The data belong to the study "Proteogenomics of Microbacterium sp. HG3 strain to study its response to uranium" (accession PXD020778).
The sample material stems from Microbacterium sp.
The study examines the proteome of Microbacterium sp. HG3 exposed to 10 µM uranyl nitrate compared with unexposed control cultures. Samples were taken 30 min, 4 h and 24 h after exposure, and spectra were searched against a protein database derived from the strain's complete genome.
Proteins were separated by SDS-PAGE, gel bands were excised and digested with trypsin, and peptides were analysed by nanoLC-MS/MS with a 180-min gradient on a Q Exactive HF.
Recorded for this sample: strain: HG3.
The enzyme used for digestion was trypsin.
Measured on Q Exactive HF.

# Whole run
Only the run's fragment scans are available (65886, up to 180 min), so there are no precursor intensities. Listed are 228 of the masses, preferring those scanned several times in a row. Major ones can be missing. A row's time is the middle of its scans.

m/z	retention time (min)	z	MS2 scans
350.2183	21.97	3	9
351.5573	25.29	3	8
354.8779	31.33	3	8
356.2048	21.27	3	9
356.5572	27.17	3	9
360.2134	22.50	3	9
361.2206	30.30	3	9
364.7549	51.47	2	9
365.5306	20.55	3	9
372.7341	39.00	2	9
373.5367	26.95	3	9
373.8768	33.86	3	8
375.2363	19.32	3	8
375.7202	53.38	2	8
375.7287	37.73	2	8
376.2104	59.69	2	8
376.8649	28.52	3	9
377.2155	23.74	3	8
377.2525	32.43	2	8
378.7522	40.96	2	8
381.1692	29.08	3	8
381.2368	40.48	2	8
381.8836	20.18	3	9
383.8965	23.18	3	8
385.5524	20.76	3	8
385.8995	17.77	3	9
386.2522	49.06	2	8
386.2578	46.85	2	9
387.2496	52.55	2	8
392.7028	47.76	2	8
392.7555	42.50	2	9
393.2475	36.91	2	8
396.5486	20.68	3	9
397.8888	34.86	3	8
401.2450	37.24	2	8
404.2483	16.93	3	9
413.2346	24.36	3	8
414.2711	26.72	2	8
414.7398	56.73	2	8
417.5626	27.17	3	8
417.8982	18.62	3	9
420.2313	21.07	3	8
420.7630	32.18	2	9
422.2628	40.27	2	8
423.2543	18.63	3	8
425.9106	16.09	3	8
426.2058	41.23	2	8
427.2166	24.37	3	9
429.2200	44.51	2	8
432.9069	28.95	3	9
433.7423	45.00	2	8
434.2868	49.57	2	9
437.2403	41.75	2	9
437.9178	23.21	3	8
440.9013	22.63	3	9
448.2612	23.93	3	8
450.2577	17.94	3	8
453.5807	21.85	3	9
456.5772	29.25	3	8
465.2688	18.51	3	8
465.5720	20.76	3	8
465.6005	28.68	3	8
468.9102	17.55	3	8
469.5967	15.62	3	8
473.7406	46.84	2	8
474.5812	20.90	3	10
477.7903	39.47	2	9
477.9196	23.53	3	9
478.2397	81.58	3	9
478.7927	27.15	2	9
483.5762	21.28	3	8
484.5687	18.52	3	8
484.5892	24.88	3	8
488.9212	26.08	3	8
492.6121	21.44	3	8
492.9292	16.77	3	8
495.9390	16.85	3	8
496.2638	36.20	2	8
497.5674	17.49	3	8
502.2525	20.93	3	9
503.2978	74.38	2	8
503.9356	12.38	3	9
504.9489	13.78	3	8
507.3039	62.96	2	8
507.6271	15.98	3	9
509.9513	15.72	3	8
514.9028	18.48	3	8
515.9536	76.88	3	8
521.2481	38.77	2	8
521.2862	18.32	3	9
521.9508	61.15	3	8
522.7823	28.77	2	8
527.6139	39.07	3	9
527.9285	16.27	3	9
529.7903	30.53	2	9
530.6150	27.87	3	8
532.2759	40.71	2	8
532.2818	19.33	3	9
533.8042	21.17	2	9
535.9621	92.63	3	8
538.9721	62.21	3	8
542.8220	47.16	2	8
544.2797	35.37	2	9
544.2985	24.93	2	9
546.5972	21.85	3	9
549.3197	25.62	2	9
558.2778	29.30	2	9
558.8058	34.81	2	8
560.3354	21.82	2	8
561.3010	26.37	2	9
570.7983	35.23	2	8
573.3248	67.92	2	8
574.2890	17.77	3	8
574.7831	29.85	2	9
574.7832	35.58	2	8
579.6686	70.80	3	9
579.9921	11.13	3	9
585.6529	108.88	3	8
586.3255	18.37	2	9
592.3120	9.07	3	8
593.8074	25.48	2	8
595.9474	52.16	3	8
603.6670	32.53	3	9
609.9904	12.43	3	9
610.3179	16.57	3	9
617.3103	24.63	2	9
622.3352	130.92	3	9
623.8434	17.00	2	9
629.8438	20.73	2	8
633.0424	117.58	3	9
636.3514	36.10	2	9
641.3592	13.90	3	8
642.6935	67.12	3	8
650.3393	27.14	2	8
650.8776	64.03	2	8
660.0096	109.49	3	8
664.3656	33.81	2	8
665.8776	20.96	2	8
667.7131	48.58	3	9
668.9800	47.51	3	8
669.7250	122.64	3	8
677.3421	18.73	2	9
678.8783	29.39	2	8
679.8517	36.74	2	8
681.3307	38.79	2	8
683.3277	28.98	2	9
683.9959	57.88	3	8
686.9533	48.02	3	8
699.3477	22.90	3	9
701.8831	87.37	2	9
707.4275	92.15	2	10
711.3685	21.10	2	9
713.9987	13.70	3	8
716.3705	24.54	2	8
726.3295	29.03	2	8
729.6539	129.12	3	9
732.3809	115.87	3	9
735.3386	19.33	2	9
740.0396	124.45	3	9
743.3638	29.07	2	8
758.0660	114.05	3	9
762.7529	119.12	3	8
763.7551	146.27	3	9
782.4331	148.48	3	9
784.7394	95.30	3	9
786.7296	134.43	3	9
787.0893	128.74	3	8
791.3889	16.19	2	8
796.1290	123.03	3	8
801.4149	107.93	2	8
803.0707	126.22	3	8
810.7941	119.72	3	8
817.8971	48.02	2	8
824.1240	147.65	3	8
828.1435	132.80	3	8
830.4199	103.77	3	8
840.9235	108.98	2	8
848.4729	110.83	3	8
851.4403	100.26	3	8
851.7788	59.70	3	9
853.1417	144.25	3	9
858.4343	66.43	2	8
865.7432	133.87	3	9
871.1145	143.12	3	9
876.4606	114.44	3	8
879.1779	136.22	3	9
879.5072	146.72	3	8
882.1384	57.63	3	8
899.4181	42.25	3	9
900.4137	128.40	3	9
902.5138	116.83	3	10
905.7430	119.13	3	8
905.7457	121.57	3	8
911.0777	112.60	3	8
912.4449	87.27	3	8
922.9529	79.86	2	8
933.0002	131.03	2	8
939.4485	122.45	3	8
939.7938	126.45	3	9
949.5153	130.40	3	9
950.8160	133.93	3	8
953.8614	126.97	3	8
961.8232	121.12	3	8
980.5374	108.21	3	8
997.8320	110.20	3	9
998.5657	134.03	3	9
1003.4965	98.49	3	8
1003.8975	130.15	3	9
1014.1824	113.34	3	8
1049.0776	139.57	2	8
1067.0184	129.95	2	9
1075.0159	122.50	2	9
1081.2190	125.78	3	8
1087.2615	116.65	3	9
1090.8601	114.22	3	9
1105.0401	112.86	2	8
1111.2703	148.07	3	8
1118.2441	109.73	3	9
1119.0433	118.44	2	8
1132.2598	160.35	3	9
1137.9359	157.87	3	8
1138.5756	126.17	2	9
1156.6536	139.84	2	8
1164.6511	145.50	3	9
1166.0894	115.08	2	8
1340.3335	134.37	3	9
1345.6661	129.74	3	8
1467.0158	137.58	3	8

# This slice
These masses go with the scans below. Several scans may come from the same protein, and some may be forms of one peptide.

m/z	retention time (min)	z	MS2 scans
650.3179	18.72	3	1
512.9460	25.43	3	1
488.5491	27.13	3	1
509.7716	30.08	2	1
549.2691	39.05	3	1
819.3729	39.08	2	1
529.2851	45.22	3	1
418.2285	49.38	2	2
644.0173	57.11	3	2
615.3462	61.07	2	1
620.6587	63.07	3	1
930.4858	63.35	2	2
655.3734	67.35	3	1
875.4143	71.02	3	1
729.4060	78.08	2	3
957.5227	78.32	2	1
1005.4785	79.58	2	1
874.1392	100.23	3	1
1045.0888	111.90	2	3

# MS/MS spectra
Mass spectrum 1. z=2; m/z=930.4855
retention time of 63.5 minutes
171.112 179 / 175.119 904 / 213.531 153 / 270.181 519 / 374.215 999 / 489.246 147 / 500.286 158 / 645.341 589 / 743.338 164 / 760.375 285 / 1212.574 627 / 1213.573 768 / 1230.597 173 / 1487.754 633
Proposed peptide: IGVITFPGSLDDRDAQR - 90%
Source protein: Phosphoribosylformylglycinamidine synthase subunit PurQ (purQ, A0A4Y4B8N4, Microbacterium maritypicum)
Labelled peaks: 374.215 is y3+, 175.119 is y1+, 1213.573 is y11-NH3+ isotope, 1212.574 is y11-NH3+, 645.341 is y5+, 270.181 is b3+, 760.375 is y6+, 171.112 is b2+, 743.338 is y6-NH3+, 489.246 is y4+

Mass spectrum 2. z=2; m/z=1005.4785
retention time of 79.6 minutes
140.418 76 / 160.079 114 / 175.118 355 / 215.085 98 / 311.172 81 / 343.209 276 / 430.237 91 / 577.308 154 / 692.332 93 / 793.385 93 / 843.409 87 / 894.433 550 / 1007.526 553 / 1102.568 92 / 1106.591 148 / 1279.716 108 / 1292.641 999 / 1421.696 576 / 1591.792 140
Proposed peptide: MTADGLEGEVITTDFSPAR - 99%
Labelled peaks: 1292.641 is y12+, 1421.696 is y13+, 1007.526 is y9+, 894.433 is y8+, 175.118 is y1+, 343.209 is y3+, 577.308 is y5+, 1106.591 is y10+, 1591.792 is y15+, 215.085 is b2-H2O+, 692.332 is y6+, 793.385 is y7+, 430.237 is y4+

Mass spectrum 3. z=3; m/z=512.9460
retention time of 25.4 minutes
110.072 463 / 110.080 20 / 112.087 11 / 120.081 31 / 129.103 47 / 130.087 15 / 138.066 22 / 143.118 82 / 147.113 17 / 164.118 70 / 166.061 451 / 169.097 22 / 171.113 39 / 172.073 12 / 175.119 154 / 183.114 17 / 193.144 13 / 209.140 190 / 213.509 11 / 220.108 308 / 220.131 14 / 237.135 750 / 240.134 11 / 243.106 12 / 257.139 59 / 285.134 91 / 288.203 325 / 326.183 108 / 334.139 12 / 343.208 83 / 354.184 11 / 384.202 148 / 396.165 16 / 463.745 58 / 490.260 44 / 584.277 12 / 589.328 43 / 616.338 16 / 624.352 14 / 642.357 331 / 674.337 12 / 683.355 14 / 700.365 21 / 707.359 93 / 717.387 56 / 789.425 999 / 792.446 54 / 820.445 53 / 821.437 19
Proposed peptide: HGRGELGIQVSDIR - 90%
Labelled peaks: 110.072 is immonium H, 288.203 is y2+, 175.119 is y1+, 707.359 is b7+, 717.387 is y6+, 792.446 is a8+, 820.445 is b8+, 490.260 is y4+, 589.328 is y5+, 700.365 is y6-NH3+, 112.087 is immonium R-NH3, 354.184 is b7++
Probably mixed in: VHFEGLPAR/2 at m/z 513.28, with 237.135 is b2+, 343.208 is y3+, 384.202 is b3+, 642.357 is y6+, 683.355 is b6+, 789.425 is y7+

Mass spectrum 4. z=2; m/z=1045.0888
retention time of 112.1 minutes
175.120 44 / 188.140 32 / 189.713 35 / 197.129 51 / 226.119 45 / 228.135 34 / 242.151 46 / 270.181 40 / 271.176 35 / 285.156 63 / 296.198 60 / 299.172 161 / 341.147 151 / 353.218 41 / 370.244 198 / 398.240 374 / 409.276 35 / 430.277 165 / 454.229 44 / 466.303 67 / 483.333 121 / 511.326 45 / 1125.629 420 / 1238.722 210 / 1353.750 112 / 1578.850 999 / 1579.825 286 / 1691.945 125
Proposed peptide: GALGVLPQDLPLQELDAAIR - 90%
Labelled peaks: 1578.850 is y14+, 1125.629 is y10+, 398.240 is b5+, 1238.722 is y11+, 370.244 is a5+, 430.277 is y4+, 299.172 is b4+, 341.147 is internal PQD, 1691.945 is y15+, 483.333 is a6+, 1353.750 is y12+, 242.151 is b3+, 226.119 is internal PQ, 511.326 is b6+, 175.120 is y1+, 454.229 is internal LPQD, 270.181 is internal LGV, 271.176 is y2-NH3+

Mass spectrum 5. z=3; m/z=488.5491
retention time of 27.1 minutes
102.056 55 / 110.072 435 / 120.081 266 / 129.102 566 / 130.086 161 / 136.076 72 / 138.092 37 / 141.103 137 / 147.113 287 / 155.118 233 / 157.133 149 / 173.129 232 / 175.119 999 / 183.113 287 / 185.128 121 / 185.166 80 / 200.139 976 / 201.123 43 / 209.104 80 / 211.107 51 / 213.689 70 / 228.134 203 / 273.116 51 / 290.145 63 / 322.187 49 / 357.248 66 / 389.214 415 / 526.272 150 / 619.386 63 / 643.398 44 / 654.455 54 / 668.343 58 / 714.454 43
Proposed peptide: no reliable match

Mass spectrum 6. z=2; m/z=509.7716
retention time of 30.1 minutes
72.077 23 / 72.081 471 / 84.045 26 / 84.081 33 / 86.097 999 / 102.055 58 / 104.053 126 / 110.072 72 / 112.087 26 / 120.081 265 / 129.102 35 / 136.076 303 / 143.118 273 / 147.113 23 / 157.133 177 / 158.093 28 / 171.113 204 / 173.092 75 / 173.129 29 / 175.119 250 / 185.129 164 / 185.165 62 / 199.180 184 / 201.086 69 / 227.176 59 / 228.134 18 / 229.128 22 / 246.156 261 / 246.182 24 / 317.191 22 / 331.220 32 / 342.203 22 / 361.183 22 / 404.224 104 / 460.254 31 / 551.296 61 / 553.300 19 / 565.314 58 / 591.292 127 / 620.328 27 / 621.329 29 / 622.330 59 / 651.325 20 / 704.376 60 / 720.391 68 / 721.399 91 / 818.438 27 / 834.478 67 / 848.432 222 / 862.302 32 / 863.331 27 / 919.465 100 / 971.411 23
Proposed peptide: VAGSLMVDAR - 99%
Source protein: RDD domain-containing protein (MLI01_16180, A0A4Y4BA51, Microbacterium maritypicum)
Labelled peaks: 86.097 is immonium L/I, 72.081 is immonium V, 143.118 is a2+, 246.156 is y2+, 175.119 is y1+, 848.432 is y8+, 171.113 is b2+, 591.292 is y5+, 104.053 is immonium M, 919.465 is y9+, 704.376 is y6+, 460.254 is y4+, 158.093 is y1-NH3+, 112.087 is immonium R-NH3, 361.183 is y3+, 229.128 is y2-NH3+, 228.134 is b3+

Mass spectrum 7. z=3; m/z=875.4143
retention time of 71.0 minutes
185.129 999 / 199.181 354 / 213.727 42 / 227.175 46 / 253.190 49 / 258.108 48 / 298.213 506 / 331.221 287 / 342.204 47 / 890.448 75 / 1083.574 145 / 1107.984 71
Proposed peptide: AILIDDGSTDETGAIFDNATSADRR - 60%
Labelled peaks: 185.129 is b2+, 298.213 is b3+, 199.181 is internal IL-CO, 331.221 is y2+, 890.448 is y8+, 342.204 is internal LID, 227.175 is internal IL

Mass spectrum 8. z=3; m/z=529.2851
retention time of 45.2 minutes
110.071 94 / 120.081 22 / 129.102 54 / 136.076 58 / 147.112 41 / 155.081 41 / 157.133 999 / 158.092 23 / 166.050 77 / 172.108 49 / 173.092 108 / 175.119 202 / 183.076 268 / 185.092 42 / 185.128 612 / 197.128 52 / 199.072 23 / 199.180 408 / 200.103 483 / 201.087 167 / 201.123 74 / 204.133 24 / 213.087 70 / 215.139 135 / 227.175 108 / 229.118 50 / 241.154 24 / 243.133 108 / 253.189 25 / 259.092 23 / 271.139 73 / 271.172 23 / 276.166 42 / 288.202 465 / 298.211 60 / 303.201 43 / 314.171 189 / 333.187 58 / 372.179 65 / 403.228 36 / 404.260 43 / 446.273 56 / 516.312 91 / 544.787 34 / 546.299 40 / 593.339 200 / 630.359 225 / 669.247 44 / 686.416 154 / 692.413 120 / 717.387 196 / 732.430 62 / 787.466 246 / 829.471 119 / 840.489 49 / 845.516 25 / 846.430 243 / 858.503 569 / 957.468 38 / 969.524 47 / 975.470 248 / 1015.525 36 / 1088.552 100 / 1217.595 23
Proposed peptide: ALLAELEESPEKTR - 99%
Labelled peaks: 157.133 is a2+, 185.128 is b2+, 975.470 is y8+, 846.430 is y7+, 630.359 is y5+, 175.119 is y1+, 717.387 is y6+, 314.171 is internal LAE, 1088.552 is y9+, 298.211 is b3+, 404.260 is y3+, 276.166 is y2+, 957.468 is y8-H2O+, 544.787 is y9++, 158.092 is y1-NH3+, 1217.595 is y10+
Probably mixed in: AQATGIIDLR/2 at m/z 529.30, with 200.103 is b2+, 271.139 is b3+, 288.202 is y2+, 403.228 is y3+, 516.312 is y4+, 686.416 is y6+, 787.466 is y7+, 858.503 is y8+

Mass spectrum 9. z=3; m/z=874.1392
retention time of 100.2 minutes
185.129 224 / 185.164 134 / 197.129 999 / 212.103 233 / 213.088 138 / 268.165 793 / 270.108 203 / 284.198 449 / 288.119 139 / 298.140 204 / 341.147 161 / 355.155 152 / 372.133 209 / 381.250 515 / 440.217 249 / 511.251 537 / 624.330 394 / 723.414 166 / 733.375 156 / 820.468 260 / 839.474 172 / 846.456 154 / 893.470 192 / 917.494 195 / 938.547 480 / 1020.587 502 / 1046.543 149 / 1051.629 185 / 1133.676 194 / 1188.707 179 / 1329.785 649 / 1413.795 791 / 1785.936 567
Proposed peptide: AGDPVAIVLPNC[Carbamidomethyl]PQHIVAFYAVLR - 90%
Source protein: AMP-binding protein (F6W70_07820, A0AAD3X6T0, Microbacterium maritypicum)
Labelled peaks: 268.165 is internal PVA, 1413.795 is y12+, 511.251 is b6+, 381.250 is internal PVAI, 938.547 is y8+, 284.198 is internal VAI, 624.330 is b7+, 440.217 is b5+, 372.133 is internal PNC[Carbamidomethyl], 270.108 is internal GDP, 1051.629 is y9+, 1188.707 is y10+, 839.474 is y7+, 723.414 is b8+, 341.147 is b4+

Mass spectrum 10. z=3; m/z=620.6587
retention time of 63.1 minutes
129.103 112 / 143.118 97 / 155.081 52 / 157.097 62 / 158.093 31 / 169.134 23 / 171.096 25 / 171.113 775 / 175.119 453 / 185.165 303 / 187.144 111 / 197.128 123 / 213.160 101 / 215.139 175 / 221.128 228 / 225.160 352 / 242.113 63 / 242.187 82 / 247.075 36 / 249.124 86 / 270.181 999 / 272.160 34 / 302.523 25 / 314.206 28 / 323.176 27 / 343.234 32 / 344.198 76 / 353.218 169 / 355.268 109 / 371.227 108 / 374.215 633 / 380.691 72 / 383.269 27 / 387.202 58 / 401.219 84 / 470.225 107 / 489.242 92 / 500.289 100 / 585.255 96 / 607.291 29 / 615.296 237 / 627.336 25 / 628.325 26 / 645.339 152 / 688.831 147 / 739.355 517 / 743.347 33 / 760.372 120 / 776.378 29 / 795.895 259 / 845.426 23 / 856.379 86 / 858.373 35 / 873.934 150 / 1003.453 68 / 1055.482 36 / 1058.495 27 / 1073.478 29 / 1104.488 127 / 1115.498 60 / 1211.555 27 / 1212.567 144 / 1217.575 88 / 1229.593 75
The same neutral mass as scan 1, in a different charge state and at about the same time. The peaks in common include that scan's b2+, b3+, y1+, y3+, y4+, y5+ and y6+.
Proposed peptide: IGVITFPGSLDDRDAQR - 99%
Source protein: Phosphoribosylformylglycinamidine synthase subunit PurQ (purQ, A0A4Y4B8N4, Microbacterium maritypicum)
Labelled peaks: 270.181 is b3+, 171.113 is b2+, 374.215 is y3+, 739.355 is y13++, 175.119 is y1+, 185.165 is internal VI-CO, 795.895 is y14++, 615.296 is y11++, 221.128 is internal TF-CO, 215.139 is internal IT, 645.339 is y5+, 873.934 is y16++, 688.831 is y12++, 1212.567 is y11-NH3+, 197.128 is internal IT-H2O, 760.372 is y6+, 129.103 is internal GV-CO, 187.144 is internal IT-CO, 355.268 is a4+, 371.227 is internal GVIT, 470.225 is internal PGSLD, 213.160 is internal VI, 143.118 is a2+, 585.255 is internal PGSLDD, 489.242 is y4+, 249.124 is internal TF, 242.187 is a3+, 1229.593 is y11+, 380.691 is y6++, 242.113 is internal PGS, 157.097 is internal GV, 1115.498 is y10-NH3+, 155.081 is internal PG, 858.373 is y7-NH3+, 743.347 is y6-NH3+, 158.093 is y1-NH3+, 314.206 is internal VIT, 323.176 is y5++, 383.269 is b4+, 1058.495 is y9-NH3+, 628.325 is y5-NH3+, 627.336 is y5-H2O+, 845.426 is y15++

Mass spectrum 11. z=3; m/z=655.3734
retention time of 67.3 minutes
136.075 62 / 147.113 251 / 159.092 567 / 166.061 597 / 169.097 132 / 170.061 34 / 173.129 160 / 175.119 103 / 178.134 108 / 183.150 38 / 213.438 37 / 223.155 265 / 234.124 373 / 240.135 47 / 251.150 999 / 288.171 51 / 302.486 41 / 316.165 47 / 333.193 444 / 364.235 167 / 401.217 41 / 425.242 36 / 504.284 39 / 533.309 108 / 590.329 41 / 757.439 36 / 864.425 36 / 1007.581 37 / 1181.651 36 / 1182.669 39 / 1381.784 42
Proposed peptide: IHLAYRPGVPLVDTVWK - 90%
Labelled peaks: 251.150 is b2+, 159.092 is immonium W, 333.193 is y2+, 223.155 is a2+, 147.113 is y1+, 364.235 is b3+, 533.309 is y4+, 136.075 is immonium Y, 316.165 is y2-NH3+, 1007.581 is b9+, 425.242 is internal PLVD

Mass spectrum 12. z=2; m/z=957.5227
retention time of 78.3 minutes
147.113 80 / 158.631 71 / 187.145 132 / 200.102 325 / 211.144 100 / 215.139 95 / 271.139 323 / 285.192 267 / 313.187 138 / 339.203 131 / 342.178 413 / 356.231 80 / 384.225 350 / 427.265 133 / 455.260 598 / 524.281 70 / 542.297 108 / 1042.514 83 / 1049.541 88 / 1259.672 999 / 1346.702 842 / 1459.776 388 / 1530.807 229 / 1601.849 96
Proposed peptide: AGAIAALSPIMSEVKDAAAK - 90%
Source protein: Phosphoribosylformylglycinamidine synthase subunit PurQ (purQ, A0A4Y4B8N4, Microbacterium maritypicum)
Labelled peaks: 1259.672 is y12+, 1346.702 is y13+, 455.260 is b6+, 1459.776 is y14+, 384.225 is b5+, 200.102 is b3+, 285.192 is a4+, 1530.807 is y15+, 313.187 is b4+, 427.265 is a6+, 211.144 is internal PI, 1601.849 is y16+, 1049.541 is y10+, 147.113 is y1+, 356.231 is a5+

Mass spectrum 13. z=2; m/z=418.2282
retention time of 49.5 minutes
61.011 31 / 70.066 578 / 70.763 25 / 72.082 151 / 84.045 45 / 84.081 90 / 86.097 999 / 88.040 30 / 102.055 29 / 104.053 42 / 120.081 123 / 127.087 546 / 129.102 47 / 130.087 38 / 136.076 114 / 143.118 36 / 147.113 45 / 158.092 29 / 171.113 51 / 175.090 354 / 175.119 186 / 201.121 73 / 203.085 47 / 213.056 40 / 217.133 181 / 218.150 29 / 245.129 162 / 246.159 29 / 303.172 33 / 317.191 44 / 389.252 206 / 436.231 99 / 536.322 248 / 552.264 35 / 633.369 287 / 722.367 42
Proposed peptide: AMPFLTR - 95%
Source protein: AMP-binding protein (F6W70_07820, A0AAD3X6T0, Microbacterium maritypicum)
Labelled peaks: 86.097 is immonium L/I, 70.066 is immonium P, 175.090 is a2+, 633.369 is y5+, 536.322 is y4+, 389.252 is y3+, 175.119 is y1+, 217.133 is internal PF-CO, 245.129 is internal PF, 120.081 is immonium F, 203.085 is b2+, 317.191 is y5++, 104.053 is immonium M, 158.092 is y1-NH3+

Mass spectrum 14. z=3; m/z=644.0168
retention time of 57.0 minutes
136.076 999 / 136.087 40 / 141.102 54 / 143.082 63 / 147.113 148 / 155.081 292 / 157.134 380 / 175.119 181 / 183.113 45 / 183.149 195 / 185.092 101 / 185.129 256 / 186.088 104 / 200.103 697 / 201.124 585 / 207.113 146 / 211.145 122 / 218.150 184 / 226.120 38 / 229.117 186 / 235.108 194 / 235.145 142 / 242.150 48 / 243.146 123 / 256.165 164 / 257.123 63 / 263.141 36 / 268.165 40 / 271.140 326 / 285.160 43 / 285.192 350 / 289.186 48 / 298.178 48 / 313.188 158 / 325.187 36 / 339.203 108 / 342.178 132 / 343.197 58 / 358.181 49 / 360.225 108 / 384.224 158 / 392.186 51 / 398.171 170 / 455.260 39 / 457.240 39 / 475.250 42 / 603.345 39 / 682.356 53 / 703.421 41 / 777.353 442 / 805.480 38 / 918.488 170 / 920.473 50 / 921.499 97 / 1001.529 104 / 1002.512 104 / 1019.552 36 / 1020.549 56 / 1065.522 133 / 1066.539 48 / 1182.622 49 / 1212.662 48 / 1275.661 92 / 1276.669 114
Against scan 12, this peptide measures about 16.00 Da heavier. Shared peaks include that scan's b3+, b4+, b5+, b6+ and y1+. Moved by the same mass: that scan's y10+ to 1065.522, y12+ to 1275.661.
Proposed peptide: AGAIAALSPIM[Oxidation]SEVKDAAAK - 99%
Source protein: Phosphoribosylformylglycinamidine synthase subunit PurQ (purQ, A0A4Y4B8N4, Microbacterium maritypicum)
Labelled peaks: 200.103 is b3+, 201.124 is y2-NH3+, 285.192 is a4+, 218.150 is y2+, 918.488 is y9+, 256.165 is internal AIA, 313.188 is b4+, 384.224 is b5+, 147.113 is y1+, 1065.522 is y10+, 1276.669 is y12+ isotope, 360.225 is y4+, 1001.529 is y10-CH4SO+, 1275.661 is y12+, 343.197 is y4-NH3+, 358.181 is internal PIM[Oxidation], 289.186 is y3+, 242.150 is internal GAI, 298.178 is internal LSP, 475.250 is y5+, 603.345 is y6+, 457.240 is y5-H2O+, 455.260 is b6+

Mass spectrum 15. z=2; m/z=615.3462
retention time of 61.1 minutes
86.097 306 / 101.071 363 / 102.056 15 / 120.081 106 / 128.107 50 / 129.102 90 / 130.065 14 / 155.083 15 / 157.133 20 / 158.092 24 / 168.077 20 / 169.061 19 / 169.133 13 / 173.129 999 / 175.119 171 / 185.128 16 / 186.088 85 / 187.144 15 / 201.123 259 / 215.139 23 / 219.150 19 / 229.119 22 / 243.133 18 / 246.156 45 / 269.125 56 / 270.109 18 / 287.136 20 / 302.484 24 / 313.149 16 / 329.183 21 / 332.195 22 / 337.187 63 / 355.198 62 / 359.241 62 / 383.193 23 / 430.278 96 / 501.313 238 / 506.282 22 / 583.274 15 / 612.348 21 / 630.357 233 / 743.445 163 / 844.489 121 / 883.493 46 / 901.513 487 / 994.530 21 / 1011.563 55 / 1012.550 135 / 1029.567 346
Proposed peptide: TVQGTLEAALAR - 99%
Source protein: tRNA pseudouridine synthase A (truA, A0AAD3X1E5, Microbacterium maritypicum)
Labelled peaks: 173.129 is a2+, 901.513 is y9+, 101.071 is immonium Q, 1029.567 is y10+, 86.097 is immonium L/I, 201.123 is b2+, 501.313 is y5+, 630.357 is y6+, 175.119 is y1+, 743.445 is y7+, 1012.550 is y10-NH3+, 844.489 is y8+, 430.278 is y4+, 186.088 is internal QG, 359.241 is y3+, 269.125 is internal QGT-H2O, 1011.563 is y10-H2O+, 883.493 is y9-H2O+, 246.156 is y2+, 158.092 is y1-NH3+, 215.139 is internal TL, 506.282 is y10-H2O++, 612.348 is y6-H2O+, 329.183 is b3+, 157.133 is internal AL-CO, 287.136 is internal QGT, 243.133 is internal LE, 185.128 is internal AL, 187.144 is internal TL-CO, 102.056 is immonium E

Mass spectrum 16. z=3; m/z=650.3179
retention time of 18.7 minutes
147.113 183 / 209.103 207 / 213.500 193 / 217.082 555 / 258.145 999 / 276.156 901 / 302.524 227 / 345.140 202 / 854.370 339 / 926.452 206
Proposed peptide: TDAGVHASGQVAHVDLDEK - 90%
Source protein: tRNA pseudouridine synthase A (truA, A0AAD3X1E5, Microbacterium maritypicum)
Labelled peaks: 258.145 is y2-H2O+, 276.156 is y2+, 217.082 is b2+, 209.103 is internal HA, 926.452 is y8+, 345.140 is b4+, 147.113 is y1+

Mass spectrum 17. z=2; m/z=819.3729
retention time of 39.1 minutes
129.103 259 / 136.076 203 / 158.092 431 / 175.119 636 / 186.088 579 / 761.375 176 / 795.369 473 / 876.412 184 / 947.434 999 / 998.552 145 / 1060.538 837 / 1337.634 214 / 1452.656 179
Proposed peptide: NADGGYIADEQTLDR - 99%
Source protein: Phosphoribosylformylglycinamidine synthase subunit PurQ (purQ, A0A4Y4B8N4, Microbacterium maritypicum)
Labelled peaks: 947.434 is y8+, 1060.538 is y9+, 175.119 is y1+, 186.088 is b2+, 158.092 is a2+, 1337.634 is y12+, 136.076 is immonium Y, 876.412 is y7+, 1452.656 is y13+, 761.375 is y6+

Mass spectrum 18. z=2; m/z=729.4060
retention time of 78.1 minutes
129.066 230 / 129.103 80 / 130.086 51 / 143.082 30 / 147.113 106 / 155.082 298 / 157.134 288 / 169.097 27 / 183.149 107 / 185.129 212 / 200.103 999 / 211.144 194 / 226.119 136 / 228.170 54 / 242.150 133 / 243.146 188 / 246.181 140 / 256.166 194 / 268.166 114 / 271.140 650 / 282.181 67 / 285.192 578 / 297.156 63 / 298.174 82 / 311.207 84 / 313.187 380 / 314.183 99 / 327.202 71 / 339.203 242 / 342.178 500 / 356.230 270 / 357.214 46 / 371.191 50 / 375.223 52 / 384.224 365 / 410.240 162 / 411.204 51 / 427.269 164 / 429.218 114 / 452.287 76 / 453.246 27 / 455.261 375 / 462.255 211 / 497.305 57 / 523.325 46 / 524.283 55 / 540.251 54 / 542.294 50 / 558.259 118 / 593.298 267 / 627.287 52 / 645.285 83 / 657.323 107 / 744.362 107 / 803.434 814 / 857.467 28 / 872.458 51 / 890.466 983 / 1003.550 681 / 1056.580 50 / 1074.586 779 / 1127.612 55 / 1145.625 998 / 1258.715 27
Compared with scan 12, this peptide measures about 456.23 Da lighter. Shared peaks include that scan's b3+, b4+, b5+, b6+ and y1+. Shifted by that mass: scan 12's y10+ to 593.298 (y5+ here), y12+ to 803.434 (y7+ here), y13+ to 890.466 (y8+ here), y14+ to 1003.550 (y9+ here), y15+ to 1074.586 (y10+ here).
Proposed peptide: AGAIAALSPIMSEVK - 99%
Source protein: Phosphoribosylformylglycinamidine synthase subunit PurQ (purQ, A0A4Y4B8N4, Microbacterium maritypicum)
Labelled peaks: 200.103 is b3+, 1145.625 is y11+, 890.466 is y8+, 803.434 is y7+, 1074.586 is y10+, 1003.550 is y9+, 285.192 is a4+, 313.187 is b4+, 455.261 is b6+, 384.224 is b5+, 157.134 is internal AI-CO, 356.230 is a5+, 593.298 is y5+, 129.066 is b2+, 185.129 is internal AI, 462.255 is y4+, 256.166 is internal AIA, 211.144 is internal PI, 427.269 is a6+, 246.181 is y2+, 242.150 is internal GAI, 558.259 is internal PIMSE, 429.218 is internal SPIM, 183.149 is internal PI-CO, 147.113 is y1+, 298.174 is internal LSP, 129.103 is y1-H2O+, 327.202 is internal AIAA, 1127.612 is y11-H2O+, 228.170 is y2-H2O+, 375.223 is y3+, 130.086 is y1-NH3+, 872.458 is y8-H2O+, 1056.580 is y10-H2O+, 357.214 is y3-H2O+, 143.082 is internal AA, 1258.715 is y12+

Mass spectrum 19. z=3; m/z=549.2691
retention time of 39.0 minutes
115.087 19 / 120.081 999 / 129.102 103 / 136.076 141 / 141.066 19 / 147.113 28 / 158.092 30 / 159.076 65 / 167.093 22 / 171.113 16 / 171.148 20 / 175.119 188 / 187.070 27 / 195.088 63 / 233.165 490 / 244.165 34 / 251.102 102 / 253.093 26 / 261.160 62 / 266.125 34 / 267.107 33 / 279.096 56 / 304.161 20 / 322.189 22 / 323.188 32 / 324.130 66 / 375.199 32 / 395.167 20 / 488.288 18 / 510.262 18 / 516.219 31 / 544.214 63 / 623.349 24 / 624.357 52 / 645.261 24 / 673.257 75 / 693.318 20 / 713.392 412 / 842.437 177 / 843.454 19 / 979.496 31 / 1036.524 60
Proposed peptide: FIDYAGHEPQLAER - 99%
Labelled peaks: 120.081 is immonium F, 233.165 is a2+, 713.392 is y6+, 175.119 is y1+, 842.437 is y7+, 136.076 is immonium Y, 251.102 is internal DY-CO, 324.130 is internal GHE, 195.088 is internal GH, 261.160 is b2+, 1036.524 is y9+, 279.096 is internal DY, 266.125 is internal AGH, 267.107 is internal HE, 375.199 is y3+, 979.496 is y8+, 158.092 is y1-NH3+, 167.093 is internal GH-CO, 395.167 is internal AGHE, 304.161 is y2+, 488.288 is y4+

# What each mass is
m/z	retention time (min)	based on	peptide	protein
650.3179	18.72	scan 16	TDAGVHASGQVAHVDLDEK	truA
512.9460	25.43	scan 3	HGRGELGIQVSDIR	-
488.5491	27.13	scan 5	not assigned	-
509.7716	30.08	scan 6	VAGSLMVDAR	RDD domain-containing protein (A0A4Y4BA51)
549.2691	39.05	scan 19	FIDYAGHEPQLAER	-
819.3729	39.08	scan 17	NADGGYIADEQTLDR	purQ
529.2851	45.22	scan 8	ALLAELEESPEKTR	-
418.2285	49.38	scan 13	AMPFLTR	AMP-binding protein (A0AAD3X6T0)
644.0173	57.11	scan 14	AGAIAALSPIM[Oxidation]SEVKDAAAK	purQ
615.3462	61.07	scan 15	TVQGTLEAALAR	truA
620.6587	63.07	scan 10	IGVITFPGSLDDRDAQR	purQ
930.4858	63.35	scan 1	IGVITFPGSLDDRDAQR	purQ
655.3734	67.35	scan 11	IHLAYRPGVPLVDTVWK	-
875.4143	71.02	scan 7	AILIDDGSTDETGAIFDNATSADRR (uncertain)	-
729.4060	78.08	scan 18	AGAIAALSPIMSEVK	purQ
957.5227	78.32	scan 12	AGAIAALSPIMSEVKDAAAK	purQ
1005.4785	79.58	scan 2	MTADGLEGEVITTDFSPAR	-
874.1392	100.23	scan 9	AGDPVAIVLPNC[Carbamidomethyl]PQHIVAFYAVLR	AMP-binding protein (A0AAD3X6T0)
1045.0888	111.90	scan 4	GALGVLPQDLPLQELDAAIR	-

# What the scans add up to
- Scans 1, 10, 12, 14, 17 and 18: 4 peptides of Phosphoribosylformylglycinamidine synthase subunit PurQ (purQ, A0A4Y4B8N4, Microbacterium maritypicum). These scans cover residues 5-21, 60-79 and 143-157 of its 235 residues.
- Scans 9 and 13: 2 peptides of AMP-binding protein (F6W70_07820, A0AAD3X6T0, Microbacterium maritypicum). These scans cover residues 76-99 and 158-164 of its 566 residues.
- Scans 15 and 16: 2 peptides of tRNA pseudouridine synthase A (truA, A0AAD3X1E5, Microbacterium maritypicum). These scans cover residues 25-36 and 50-68 of its 282 residues.